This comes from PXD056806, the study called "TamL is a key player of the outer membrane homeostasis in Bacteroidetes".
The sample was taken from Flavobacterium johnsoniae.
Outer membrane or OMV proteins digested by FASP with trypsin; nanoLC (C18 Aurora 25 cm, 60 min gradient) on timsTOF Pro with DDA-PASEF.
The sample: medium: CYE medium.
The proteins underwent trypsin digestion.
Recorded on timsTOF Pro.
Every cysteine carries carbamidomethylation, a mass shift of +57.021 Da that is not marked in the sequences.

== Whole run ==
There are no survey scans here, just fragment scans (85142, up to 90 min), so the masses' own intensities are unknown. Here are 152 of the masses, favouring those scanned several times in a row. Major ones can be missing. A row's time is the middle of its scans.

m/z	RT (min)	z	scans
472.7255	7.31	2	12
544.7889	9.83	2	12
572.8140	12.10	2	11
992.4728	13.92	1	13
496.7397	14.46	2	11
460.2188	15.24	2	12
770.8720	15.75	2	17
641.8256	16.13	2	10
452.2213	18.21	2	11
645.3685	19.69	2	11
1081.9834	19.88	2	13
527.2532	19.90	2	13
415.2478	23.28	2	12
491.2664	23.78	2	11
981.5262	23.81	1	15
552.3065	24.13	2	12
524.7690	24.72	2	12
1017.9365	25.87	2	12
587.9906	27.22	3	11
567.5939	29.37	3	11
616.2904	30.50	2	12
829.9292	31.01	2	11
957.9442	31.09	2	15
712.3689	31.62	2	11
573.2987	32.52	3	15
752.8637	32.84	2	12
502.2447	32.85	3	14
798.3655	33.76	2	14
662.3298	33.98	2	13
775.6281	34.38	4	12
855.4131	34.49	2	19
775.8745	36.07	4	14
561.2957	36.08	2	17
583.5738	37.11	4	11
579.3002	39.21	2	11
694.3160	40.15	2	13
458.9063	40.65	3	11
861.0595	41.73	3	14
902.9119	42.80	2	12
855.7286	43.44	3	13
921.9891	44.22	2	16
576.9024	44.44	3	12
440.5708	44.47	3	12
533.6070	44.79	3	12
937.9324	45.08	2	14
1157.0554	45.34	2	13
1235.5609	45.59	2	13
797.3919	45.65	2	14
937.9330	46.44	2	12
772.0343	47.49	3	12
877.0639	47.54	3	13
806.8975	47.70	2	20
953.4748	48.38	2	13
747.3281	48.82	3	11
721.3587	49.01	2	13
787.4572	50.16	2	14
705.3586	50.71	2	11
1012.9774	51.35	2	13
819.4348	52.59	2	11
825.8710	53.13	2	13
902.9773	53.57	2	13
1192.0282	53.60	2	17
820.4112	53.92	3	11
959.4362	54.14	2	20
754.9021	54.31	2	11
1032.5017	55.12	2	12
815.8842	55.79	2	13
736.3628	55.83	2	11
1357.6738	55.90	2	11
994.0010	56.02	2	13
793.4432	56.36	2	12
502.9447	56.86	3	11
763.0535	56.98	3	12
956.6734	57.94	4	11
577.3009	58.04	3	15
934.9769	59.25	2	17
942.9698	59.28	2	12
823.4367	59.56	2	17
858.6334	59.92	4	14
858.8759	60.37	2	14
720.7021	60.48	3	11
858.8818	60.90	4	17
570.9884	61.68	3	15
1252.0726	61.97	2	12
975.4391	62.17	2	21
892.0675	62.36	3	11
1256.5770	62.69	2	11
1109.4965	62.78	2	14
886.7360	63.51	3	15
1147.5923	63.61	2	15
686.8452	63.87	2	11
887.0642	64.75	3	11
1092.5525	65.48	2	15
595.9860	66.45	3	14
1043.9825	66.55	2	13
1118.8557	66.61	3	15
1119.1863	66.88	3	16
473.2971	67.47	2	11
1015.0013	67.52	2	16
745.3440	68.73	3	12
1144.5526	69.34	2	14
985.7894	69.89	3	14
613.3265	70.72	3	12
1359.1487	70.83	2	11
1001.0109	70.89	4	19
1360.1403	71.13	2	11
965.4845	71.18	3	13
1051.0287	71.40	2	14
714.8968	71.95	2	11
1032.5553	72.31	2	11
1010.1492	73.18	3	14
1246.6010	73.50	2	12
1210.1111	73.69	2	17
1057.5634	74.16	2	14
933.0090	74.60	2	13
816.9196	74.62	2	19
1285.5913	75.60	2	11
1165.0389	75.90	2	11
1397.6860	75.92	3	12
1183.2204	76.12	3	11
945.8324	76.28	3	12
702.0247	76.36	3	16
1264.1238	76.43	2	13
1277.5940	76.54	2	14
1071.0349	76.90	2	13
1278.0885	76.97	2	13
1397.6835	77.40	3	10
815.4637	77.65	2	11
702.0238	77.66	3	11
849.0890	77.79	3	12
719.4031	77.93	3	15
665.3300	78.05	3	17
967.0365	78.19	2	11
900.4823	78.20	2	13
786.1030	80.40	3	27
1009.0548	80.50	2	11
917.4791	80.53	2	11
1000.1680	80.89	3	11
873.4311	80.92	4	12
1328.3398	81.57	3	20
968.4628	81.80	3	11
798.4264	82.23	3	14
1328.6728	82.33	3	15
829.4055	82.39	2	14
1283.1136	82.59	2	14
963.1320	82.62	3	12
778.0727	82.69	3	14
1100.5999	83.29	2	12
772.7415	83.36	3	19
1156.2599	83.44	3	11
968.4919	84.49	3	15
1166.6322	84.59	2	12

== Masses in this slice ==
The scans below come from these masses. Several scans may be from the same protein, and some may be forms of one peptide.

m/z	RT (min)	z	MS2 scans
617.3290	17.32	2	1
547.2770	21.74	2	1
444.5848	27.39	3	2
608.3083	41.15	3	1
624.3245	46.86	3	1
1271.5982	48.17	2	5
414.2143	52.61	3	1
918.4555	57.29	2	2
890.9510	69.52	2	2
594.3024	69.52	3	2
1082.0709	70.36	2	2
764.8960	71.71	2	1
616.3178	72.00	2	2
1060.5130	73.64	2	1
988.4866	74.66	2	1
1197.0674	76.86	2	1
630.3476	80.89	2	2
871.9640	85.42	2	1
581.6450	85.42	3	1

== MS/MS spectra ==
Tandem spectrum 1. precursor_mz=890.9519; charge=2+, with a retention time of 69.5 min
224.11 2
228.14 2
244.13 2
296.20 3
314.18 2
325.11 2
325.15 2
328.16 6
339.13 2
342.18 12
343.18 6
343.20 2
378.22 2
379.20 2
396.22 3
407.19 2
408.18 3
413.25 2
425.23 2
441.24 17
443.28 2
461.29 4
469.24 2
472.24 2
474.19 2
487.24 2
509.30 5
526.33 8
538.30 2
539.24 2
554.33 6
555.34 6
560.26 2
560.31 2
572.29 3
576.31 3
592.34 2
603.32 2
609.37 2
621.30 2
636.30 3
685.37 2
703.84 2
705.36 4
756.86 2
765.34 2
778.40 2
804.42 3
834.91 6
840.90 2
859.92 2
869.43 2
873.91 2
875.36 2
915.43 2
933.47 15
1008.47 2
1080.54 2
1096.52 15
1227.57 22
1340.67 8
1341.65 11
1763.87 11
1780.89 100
Sequences that fit:
  LNNVLMYEVEDKWK - 99%
Ion assignments:
  461.29 y3
  576.31 y4
  705.36 y5
  804.42 y6
  933.47 y7
  1096.52 y8
  1227.57 y9
  1340.67 y10
  228.14 b2
  342.18 b3
  441.24 b4
  554.33 b5
  685.37 b6
  325.15 b3-NH3
  314.18 a3
  413.25 a4
  526.33 a5
  1780.89 p
  328.16 NNV internal
  472.24 VEDK internal

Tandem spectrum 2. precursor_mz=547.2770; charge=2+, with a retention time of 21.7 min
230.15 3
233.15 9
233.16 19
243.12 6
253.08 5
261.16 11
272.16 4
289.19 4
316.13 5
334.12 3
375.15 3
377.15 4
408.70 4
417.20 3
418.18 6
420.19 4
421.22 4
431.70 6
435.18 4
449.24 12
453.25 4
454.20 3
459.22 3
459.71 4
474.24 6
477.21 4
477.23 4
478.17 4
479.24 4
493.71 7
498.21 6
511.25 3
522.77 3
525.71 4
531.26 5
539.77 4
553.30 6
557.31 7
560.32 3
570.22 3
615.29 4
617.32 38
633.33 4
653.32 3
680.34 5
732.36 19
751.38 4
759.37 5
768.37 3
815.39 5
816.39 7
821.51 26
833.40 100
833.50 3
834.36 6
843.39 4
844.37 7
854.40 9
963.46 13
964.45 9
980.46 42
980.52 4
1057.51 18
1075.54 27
Sequences that fit:
  IFTDAPSTNK - 99%
Ion assignments:
  449.24 y4
  617.32 y6
  417.20 y8^2
  980.46 y9
  261.16 b2
  477.23 b4
  732.36 b7
  833.40 b8
  459.22 b4-H2O
  815.39 b8-H2O
  233.16 a2
  435.18 FTDA internal

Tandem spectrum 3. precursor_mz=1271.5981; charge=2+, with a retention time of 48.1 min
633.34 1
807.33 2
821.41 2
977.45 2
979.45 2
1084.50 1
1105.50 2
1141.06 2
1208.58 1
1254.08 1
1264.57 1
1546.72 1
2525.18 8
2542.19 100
Sequences that fit:
  MMLNESTGIQTQQTSATSGNSSIR - 90%
Ion assignments:
  633.34 y6
  821.41 y8
  1208.58 y12
  807.33 b7
  977.45 b9
  1105.50 b10
  2542.19 p

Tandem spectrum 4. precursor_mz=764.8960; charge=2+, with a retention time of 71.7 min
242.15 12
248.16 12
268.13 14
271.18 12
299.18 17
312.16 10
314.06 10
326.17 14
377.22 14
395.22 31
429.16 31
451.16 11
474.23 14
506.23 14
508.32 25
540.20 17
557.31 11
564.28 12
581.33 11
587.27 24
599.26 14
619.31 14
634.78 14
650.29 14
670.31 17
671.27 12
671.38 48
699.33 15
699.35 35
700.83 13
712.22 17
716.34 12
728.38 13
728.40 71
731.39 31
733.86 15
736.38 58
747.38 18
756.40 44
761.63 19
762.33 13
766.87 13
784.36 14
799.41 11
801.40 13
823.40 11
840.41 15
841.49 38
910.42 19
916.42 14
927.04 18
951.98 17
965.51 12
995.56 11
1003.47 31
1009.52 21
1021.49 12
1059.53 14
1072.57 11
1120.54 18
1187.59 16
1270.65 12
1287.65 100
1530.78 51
Sequences that fit:
  IQTDETIGYLFTK - 99%
Ion assignments:
  248.16 y2
  395.22 y3
  508.32 y4
  671.38 y5
  728.40 y6
  841.49 y7
  1287.65 y11
  242.15 b2
  587.27 b5
  801.40 b7
  1021.49 b9
  377.22 y3-H2O
  699.35 y12-H2O^2
  326.17 b3-NH3
  670.31 b6-H2O
  784.36 b7-NH3
  840.41 b8-H2O
  1003.47 b9-H2O
  756.40 p-NH3^2

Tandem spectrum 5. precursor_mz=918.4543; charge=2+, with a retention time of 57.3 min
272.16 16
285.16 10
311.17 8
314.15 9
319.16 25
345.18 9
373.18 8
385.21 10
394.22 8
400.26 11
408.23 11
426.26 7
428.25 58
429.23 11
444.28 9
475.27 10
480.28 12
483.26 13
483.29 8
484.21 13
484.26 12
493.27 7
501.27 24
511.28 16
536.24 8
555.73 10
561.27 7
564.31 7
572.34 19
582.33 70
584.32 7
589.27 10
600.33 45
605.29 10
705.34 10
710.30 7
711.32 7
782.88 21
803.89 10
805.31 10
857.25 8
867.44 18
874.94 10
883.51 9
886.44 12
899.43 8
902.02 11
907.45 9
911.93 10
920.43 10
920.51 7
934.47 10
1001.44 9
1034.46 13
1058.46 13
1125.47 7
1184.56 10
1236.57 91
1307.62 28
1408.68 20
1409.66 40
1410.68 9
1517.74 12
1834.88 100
Sequences that fit:
  TAVGVTAPEFSQTDIDGK - 90%
Ion assignments:
  319.16 y3
  1236.57 y11
  1307.62 y12
  1408.68 y13
  782.88 y15^2
  272.16 b3
  428.25 b5
  600.33 b7
  1517.74 b15
  561.27 y10-H2O^2
  311.17 b4-H2O
  511.28 b6-H2O
  582.33 b7-H2O
  572.34 a7

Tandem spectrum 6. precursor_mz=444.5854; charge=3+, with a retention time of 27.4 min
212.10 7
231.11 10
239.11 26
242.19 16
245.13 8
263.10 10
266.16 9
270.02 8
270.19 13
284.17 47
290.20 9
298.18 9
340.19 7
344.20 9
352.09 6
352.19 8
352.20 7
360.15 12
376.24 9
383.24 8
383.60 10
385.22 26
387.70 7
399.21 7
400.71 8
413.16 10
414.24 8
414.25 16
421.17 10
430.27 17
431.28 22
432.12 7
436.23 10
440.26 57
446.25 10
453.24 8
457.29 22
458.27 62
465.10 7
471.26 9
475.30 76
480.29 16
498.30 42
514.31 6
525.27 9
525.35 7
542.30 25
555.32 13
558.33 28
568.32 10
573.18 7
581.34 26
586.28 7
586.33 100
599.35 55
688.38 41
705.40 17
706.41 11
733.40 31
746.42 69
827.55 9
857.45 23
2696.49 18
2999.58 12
Sequences that fit:
  RISTQFTLTHK - 99%
Ion assignments:
  284.17 y2
  385.22 y3
  498.30 y4
  599.35 y5
  746.42 y6
  270.19 b2
  458.27 b4
  586.33 b5
  733.40 b6
  266.16 y2-H2O
  480.29 y4-H2O
  581.34 y5-H2O
  857.45 y7-NH3
  340.19 b3-NH3
  440.26 b4-H2O
  568.32 b5-H2O
  430.27 a4
  558.33 a5
  239.11 TH internal
  453.24 TLTH internal

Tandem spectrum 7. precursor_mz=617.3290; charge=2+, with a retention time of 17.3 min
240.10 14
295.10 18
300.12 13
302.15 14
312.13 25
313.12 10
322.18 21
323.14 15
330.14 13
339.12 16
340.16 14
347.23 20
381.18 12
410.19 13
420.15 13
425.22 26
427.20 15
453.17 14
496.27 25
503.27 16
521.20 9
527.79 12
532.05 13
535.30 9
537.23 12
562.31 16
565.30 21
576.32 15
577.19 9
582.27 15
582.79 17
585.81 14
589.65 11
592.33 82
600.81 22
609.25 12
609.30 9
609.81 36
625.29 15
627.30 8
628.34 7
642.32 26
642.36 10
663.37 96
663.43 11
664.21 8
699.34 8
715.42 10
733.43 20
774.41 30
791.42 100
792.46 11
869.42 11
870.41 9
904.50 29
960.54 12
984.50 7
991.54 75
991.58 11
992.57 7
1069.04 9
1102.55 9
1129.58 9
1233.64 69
Sequences that fit:
  NQSIQAGTSISK - 99%
Ion assignments:
  347.23 y3
  535.30 y5
  592.33 y6
  663.37 y7
  791.42 y8
  904.50 y9
  991.54 y10
  496.27 y10^2
  330.14 b3
  642.32 b6
  699.34 b7
  774.41 y8-NH3
  312.13 b3-H2O
  313.12 b3-NH3
  425.22 b4-H2O
  625.29 b6-NH3
  869.42 b9-H2O
  870.41 b9-NH3
  302.15 a3
  1233.64 p

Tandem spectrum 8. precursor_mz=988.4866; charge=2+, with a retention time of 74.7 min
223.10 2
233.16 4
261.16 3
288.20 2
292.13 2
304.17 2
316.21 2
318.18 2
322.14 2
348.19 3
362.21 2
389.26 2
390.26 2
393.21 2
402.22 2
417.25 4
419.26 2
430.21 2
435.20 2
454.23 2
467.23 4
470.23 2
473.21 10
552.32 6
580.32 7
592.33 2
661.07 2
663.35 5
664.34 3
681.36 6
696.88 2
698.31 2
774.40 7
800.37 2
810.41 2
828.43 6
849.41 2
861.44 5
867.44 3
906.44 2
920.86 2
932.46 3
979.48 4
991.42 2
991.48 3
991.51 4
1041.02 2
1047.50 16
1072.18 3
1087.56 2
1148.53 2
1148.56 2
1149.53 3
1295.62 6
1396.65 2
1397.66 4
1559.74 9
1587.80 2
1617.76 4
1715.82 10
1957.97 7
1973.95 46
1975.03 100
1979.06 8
Sequences that fit:
  LFVGYTFTDASIDNN[+0.9840]GIK - 80%
  LFVGYTFTDASIDN[+0.9840]NGIK - 15%
These differ only in where the modification sits.
Ion assignments, taking the likeliest candidate:
  774.40 y7
  861.44 y8
  932.46 y9
  1047.50 y10
  1148.53 y11
  1295.62 y12
  1396.65 y13
  1559.74 y14
  1715.82 y16
  261.16 b2
  417.25 b4
  580.32 b5
  681.36 b6
  828.43 b7
  800.37 y15-NH3^2
  849.41 y16-H2O^2
  663.35 b6-H2O
  810.41 b7-H2O
  552.32 a5
  979.48 p-H2O^2
  304.17 FVG internal
  322.14 GYT internal
  467.23 FVGY internal

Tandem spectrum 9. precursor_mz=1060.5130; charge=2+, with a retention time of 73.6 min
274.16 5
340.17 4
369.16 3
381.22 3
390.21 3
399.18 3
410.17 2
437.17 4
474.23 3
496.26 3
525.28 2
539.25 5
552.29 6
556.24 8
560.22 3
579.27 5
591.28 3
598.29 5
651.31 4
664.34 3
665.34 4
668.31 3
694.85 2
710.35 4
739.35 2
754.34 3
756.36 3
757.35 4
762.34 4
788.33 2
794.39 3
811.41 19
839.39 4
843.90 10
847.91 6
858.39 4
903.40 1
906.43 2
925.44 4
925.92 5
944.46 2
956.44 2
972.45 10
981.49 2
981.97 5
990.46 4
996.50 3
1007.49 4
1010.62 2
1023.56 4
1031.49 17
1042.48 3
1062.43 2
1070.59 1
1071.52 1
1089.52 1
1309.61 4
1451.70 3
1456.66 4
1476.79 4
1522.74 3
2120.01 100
Sequences that fit:
  SALYYASSFVGYFPADHPK - 99%
Ion assignments:
  381.22 y3
  496.26 y4
  664.34 y6
  811.41 y7
  1031.49 y9
  1451.70 y13
  1522.74 y14
  598.29 b5
  756.36 b7
  990.46 b9
  1089.52 b10
  1309.61 b12
  1456.66 b13
  794.39 y7-NH3
  651.31 b6-H2O
  972.45 b9-H2O
  1071.52 b10-H2O
  2120.01 p

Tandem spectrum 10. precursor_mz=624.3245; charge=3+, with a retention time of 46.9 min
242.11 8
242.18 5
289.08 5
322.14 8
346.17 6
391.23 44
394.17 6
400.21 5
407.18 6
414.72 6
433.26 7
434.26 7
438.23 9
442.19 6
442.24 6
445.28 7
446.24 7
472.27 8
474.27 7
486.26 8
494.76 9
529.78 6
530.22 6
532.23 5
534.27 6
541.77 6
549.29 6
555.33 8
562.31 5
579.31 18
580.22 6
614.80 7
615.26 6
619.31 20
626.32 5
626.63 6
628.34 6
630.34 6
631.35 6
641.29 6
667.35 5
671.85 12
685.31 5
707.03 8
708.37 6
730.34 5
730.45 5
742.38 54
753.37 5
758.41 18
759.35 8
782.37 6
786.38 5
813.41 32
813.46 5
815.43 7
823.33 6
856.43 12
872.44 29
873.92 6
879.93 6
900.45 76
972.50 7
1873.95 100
Sequences that fit:
  IKTTDAAGNVSAYSTPFK - 99%
Ion assignments:
  391.23 y3
  579.31 y5
  742.38 y6
  813.41 y7
  900.45 y8
  242.18 b2
  630.34 b6
  758.41 b8
  872.44 b9
  486.26 b10^2
  529.78 b11^2
  474.27 y4-H2O
  346.17 TPF internal

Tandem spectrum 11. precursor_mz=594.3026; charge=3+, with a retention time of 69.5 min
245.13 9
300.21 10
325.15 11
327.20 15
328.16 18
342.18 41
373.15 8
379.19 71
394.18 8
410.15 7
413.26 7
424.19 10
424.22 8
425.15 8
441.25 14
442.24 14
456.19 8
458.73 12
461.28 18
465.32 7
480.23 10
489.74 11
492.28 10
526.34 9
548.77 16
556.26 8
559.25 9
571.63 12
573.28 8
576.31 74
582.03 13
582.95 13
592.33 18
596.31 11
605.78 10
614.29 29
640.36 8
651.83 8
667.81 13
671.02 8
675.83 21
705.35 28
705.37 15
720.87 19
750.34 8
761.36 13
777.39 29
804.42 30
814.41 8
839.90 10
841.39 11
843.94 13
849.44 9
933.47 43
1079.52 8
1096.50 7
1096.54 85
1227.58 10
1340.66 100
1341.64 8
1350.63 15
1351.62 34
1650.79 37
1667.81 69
Same neutral mass as scan 1, in a different charge state and at about the same time. Shared peaks include that scan's y3, y4, y5, y6, y7, y8, y9 and y10.
Sequences that fit:
  LNNVLMYEVEDKWK - 99%
Ion assignments:
  461.28 y3
  576.31 y4
  705.35 y5
  804.42 y6
  933.47 y7
  1096.54 y8
  548.77 y8^2
  1227.58 y9
  614.29 y9^2
  1340.66 y10
  777.39 y12^2
  1667.81 y13
  342.18 b3
  441.25 b4
  458.73 y7-NH3^2
  1079.52 y8-NH3
  605.78 y9-NH3^2
  1650.79 y13-NH3
  325.15 b3-NH3
  424.22 b4-NH3
  245.13 LM internal
  327.20 NVL internal
  559.25 EDKW internal

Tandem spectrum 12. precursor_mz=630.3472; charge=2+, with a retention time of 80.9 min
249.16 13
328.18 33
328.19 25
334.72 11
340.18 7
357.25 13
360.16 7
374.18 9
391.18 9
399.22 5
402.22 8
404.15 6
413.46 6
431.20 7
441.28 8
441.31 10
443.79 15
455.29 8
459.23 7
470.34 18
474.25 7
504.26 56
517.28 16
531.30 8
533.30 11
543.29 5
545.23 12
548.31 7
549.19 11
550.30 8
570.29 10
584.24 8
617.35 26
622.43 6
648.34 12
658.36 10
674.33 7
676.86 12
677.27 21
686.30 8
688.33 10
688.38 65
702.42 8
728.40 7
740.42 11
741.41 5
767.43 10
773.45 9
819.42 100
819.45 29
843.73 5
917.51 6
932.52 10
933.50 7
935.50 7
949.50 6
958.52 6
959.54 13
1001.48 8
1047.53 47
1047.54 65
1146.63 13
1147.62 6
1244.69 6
Sequences that fit:
  LVDLMAILEDK - 99%
Ion assignments:
  391.18 y3
  504.26 y4
  617.35 y5
  688.38 y6
  819.42 y7
  932.52 y8
  1047.54 y9
  328.19 b3
  441.28 b4
  360.16 DLM internal
  431.20 DLMA internal
  459.23 VDLM internal

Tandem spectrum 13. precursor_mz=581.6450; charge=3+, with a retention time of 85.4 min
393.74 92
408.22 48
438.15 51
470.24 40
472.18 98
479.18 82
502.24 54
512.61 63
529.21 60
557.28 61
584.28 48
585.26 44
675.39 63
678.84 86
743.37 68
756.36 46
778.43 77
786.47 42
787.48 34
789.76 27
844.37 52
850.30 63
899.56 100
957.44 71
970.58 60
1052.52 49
Sequences that fit:
  GMPGMDAIALLENLGLK - 60%
Ion assignments:
  786.47 y7
  393.74 y7^2
  899.56 y8
  970.58 y9
  844.37 b9
  957.44 b10
  1052.52 b11-H2O
  472.18 PGMDA internal

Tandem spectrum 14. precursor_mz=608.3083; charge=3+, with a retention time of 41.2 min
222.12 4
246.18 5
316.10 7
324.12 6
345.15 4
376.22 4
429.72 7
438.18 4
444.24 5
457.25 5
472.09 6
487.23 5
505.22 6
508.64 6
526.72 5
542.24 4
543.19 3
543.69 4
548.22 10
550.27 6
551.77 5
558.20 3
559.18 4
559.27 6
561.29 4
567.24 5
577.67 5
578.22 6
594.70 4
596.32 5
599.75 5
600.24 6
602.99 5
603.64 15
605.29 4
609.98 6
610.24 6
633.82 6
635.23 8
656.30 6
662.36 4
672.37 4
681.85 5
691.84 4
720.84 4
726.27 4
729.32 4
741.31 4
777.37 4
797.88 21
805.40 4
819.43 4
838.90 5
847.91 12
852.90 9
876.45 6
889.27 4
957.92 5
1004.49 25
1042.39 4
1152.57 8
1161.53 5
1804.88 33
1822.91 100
Sequences that fit:
  KTVDDLFEGEKADEVK - 90%
Ion assignments:
  246.18 y2
  561.29 y5
  1004.49 y9
  847.91 y15^2
  444.24 b4
  559.27 b5
  672.37 b6
  819.43 b7
  838.90 b15^2
  542.24 b5-NH3
  1822.91 p

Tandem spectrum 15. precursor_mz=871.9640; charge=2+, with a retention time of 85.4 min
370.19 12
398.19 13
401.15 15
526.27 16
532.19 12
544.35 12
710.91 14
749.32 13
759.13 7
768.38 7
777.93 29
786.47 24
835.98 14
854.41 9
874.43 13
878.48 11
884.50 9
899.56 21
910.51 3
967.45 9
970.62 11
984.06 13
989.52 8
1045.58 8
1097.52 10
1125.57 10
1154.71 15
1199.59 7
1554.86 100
Sequences that fit:
  GMPGMDAIALLENLGLK - 90%
Ion assignments:
  544.35 y5
  786.47 y7
  899.56 y8
  1154.71 y11
  1554.86 y15
  777.93 y15^2
  1199.59 b12

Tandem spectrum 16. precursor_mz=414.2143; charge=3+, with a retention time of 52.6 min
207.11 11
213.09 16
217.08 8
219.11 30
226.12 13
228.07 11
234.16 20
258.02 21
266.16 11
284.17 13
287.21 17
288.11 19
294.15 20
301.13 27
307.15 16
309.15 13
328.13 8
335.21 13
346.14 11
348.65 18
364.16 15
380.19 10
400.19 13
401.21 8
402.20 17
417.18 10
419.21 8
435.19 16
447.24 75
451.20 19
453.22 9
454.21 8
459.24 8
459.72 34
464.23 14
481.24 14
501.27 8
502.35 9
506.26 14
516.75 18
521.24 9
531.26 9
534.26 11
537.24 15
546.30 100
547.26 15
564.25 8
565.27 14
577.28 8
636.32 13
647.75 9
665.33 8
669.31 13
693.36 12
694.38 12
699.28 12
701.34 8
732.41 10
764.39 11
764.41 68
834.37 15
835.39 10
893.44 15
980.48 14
Sequences that fit:
  LFSEAFVYHK - 90%
Ion assignments:
  284.17 y2
  447.24 y3
  546.30 y4
  693.36 y5
  764.41 y6
  893.44 y7
  980.48 y8
  400.19 VYH internal
  481.24 AFVY internal
  547.26 FVYH internal

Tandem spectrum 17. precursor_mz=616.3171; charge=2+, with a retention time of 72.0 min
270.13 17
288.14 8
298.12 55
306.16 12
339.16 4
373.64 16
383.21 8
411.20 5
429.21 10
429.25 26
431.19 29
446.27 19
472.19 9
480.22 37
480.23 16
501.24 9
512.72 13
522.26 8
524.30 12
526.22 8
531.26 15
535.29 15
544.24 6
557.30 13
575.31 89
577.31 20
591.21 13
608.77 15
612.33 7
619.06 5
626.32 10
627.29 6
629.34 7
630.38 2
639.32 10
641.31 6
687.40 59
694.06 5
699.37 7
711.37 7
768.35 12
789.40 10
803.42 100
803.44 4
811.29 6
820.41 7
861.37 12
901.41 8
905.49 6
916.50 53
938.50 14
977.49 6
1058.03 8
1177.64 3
Sequences that fit:
  EWLDIETGLR - 99%
Ion assignments:
  446.27 y4
  575.31 y5
  803.42 y7
  916.50 y8
  429.21 b3
  544.24 b4
  429.25 y4-NH3
  557.30 y5-H2O
  298.12 b2-H2O
  411.20 b3-H2O
  526.22 b4-H2O
  639.32 b5-H2O
  768.35 b6-H2O
  288.14 a2

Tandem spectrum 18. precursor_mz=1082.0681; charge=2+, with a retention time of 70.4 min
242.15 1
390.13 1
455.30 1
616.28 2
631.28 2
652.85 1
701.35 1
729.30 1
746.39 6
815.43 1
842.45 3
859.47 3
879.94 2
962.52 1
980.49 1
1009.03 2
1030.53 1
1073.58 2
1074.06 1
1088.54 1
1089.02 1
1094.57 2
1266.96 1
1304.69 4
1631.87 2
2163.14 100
Sequences that fit:
  IQYQNVLPINSDFNKLEK - 90%
Ion assignments:
  980.49 y8
  1094.57 y9
  1304.69 y11
  652.85 y11^2
  242.15 b2
  746.39 b6
  859.47 b7
  1009.03 b17^2
  962.52 y8-H2O
  842.45 b7-NH3
  1073.58 p-NH3^2

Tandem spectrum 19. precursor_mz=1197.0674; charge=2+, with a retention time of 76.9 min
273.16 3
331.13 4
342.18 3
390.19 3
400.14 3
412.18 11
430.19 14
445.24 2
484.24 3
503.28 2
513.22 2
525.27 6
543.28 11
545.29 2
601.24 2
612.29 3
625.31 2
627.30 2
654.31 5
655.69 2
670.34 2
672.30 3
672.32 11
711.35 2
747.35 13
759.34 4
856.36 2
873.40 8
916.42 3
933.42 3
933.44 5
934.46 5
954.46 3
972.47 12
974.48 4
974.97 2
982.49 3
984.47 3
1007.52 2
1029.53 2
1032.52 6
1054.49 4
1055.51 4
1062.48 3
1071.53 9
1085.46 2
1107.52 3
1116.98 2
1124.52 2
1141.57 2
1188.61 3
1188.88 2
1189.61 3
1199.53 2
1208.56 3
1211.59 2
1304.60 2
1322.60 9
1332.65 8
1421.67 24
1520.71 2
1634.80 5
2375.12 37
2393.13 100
Sequences that fit:
  DNTVIESNVVNFQWDELDGAK - 99%
Ion assignments:
  390.19 y4
  503.28 y5
  747.35 y7
  933.44 y8
  1208.56 y10
  1322.60 y11
  1421.67 y12
  711.35 y12^2
  1520.71 y13
  1634.80 y14
  982.49 y17^2
  331.13 b3
  430.19 b4
  543.28 b5
  672.32 b6
  759.34 b7
  873.40 b8
  972.47 b9
  1071.53 b10
  1332.65 b12
  916.42 y8-NH3
  1304.60 y11-H2O
  412.18 b4-H2O
  525.27 b5-H2O
  654.31 b6-H2O
  856.36 b8-NH3
  954.46 b9-H2O
  1054.49 b10-NH3
  2393.13 p

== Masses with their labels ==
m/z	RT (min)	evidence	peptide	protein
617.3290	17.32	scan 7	NQSIQAGTSISK	Cell division protein FtsI (Penicillin-binding protein 3) (A0A1M5FTV0)
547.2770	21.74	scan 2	IFTDAPSTNK	Cell division protein FtsI (Penicillin-binding protein 3) (A0A1M5FTV0)
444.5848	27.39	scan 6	RISTQFTLTHK	TonB-dependent receptor, plug (A5FFB9)
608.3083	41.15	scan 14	KTVDDLFEGEKADEVK	Hemoglobin (A0A1M5TTD0) (or a close relative)
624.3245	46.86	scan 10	IKTTDAAGNVSAYSTPFK	Fibronectin, type III domain protein (A5FMB7)
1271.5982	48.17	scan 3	MMLNESTGIQTQQTSATSGNSSIR	TonB-dependent receptor, plug (A5FFB9)
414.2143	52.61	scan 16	LFSEAFVYHK	Glycosyltransferase, catalytic subunit of cellulose synthase and poly-beta-1,6-N-acetylglucosamine synthase (A0A1M5MCW5)
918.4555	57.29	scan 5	TAVGVTAPEFSQTDIDGK	Alkyl hydroperoxide reductase/ Thiol specific antioxidant/ Mal allergen (A5FIC8)
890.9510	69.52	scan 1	LNNVLMYEVEDKWK	TonB-dependent receptor, plug (A5FFB9)
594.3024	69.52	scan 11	LNNVLMYEVEDKWK	TonB-dependent receptor, plug (A5FFB9)
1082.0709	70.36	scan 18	IQYQNVLPINSDFNKLEK	TonB-dependent receptor, plug (A5FFB9)
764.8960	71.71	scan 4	IQTDETIGYLFTK	Hemoglobin (A0A1M5TTD0) (or a close relative)
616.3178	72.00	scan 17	EWLDIETGLR	TonB-dependent receptor, plug (A5FFB9)
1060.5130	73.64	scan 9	SALYYASSFVGYFPADHPK	Cell division protein FtsI (Penicillin-binding protein 3) (A0A1M5FTV0)
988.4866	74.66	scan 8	LFVGYTFTDASIDNN[+0.9840]GIK (site uncertain)	TonB-dependent receptor, plug (A5FFB9)
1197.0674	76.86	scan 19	DNTVIESNVVNFQWDELDGAK	Fibronectin, type III domain protein (A5FMB7)
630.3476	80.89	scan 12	LVDLMAILEDK	Cell division protein FtsI (Penicillin-binding protein 3) (A0A1M5FTV0)
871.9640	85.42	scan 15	GMPGMDAIALLENLGLK	Cell division protein FtsI (Penicillin-binding protein 3) (A0A1M5FTV0)
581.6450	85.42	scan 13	GMPGMDAIALLENLGLK (uncertain)	Cell division protein FtsI (Penicillin-binding protein 3) (A0A1M5FTV0), if the peptide is right

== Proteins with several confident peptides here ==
- Scans 1, 3, 6, 8, 11, 17 and 18: 6 peptides of TonB-dependent receptor, plug (Fjoh_3092, A5FFB9). These scans cover residues 150-173, 353-363, 453-462, 510-527, 599-616 and 627-640 of its 726 residues.
- Scans 2, 7, 9, 12 and 15: 5 peptides of Cell division protein FtsI (Penicillin-binding protein 3) (SAMN05444388_10195, A0A1M5FTV0). These scans cover residues 310-320, 527-545, 579-588, 622-638 and 649-660 of its 669 residues. Scan 13 may belong here too.
- Scans 4 and 14: 2 peptides of Hemoglobin (SAMN05444388_11229, A0A1M5TTD0). These scans cover residues 22-34 and 92-107 of its 123 residues.
- Scans 10 and 19: 2 peptides of Fibronectin, type III domain protein (Fjoh_0621, A5FMB7). These scans cover residues 39-59 and 297-314 of its 318 residues.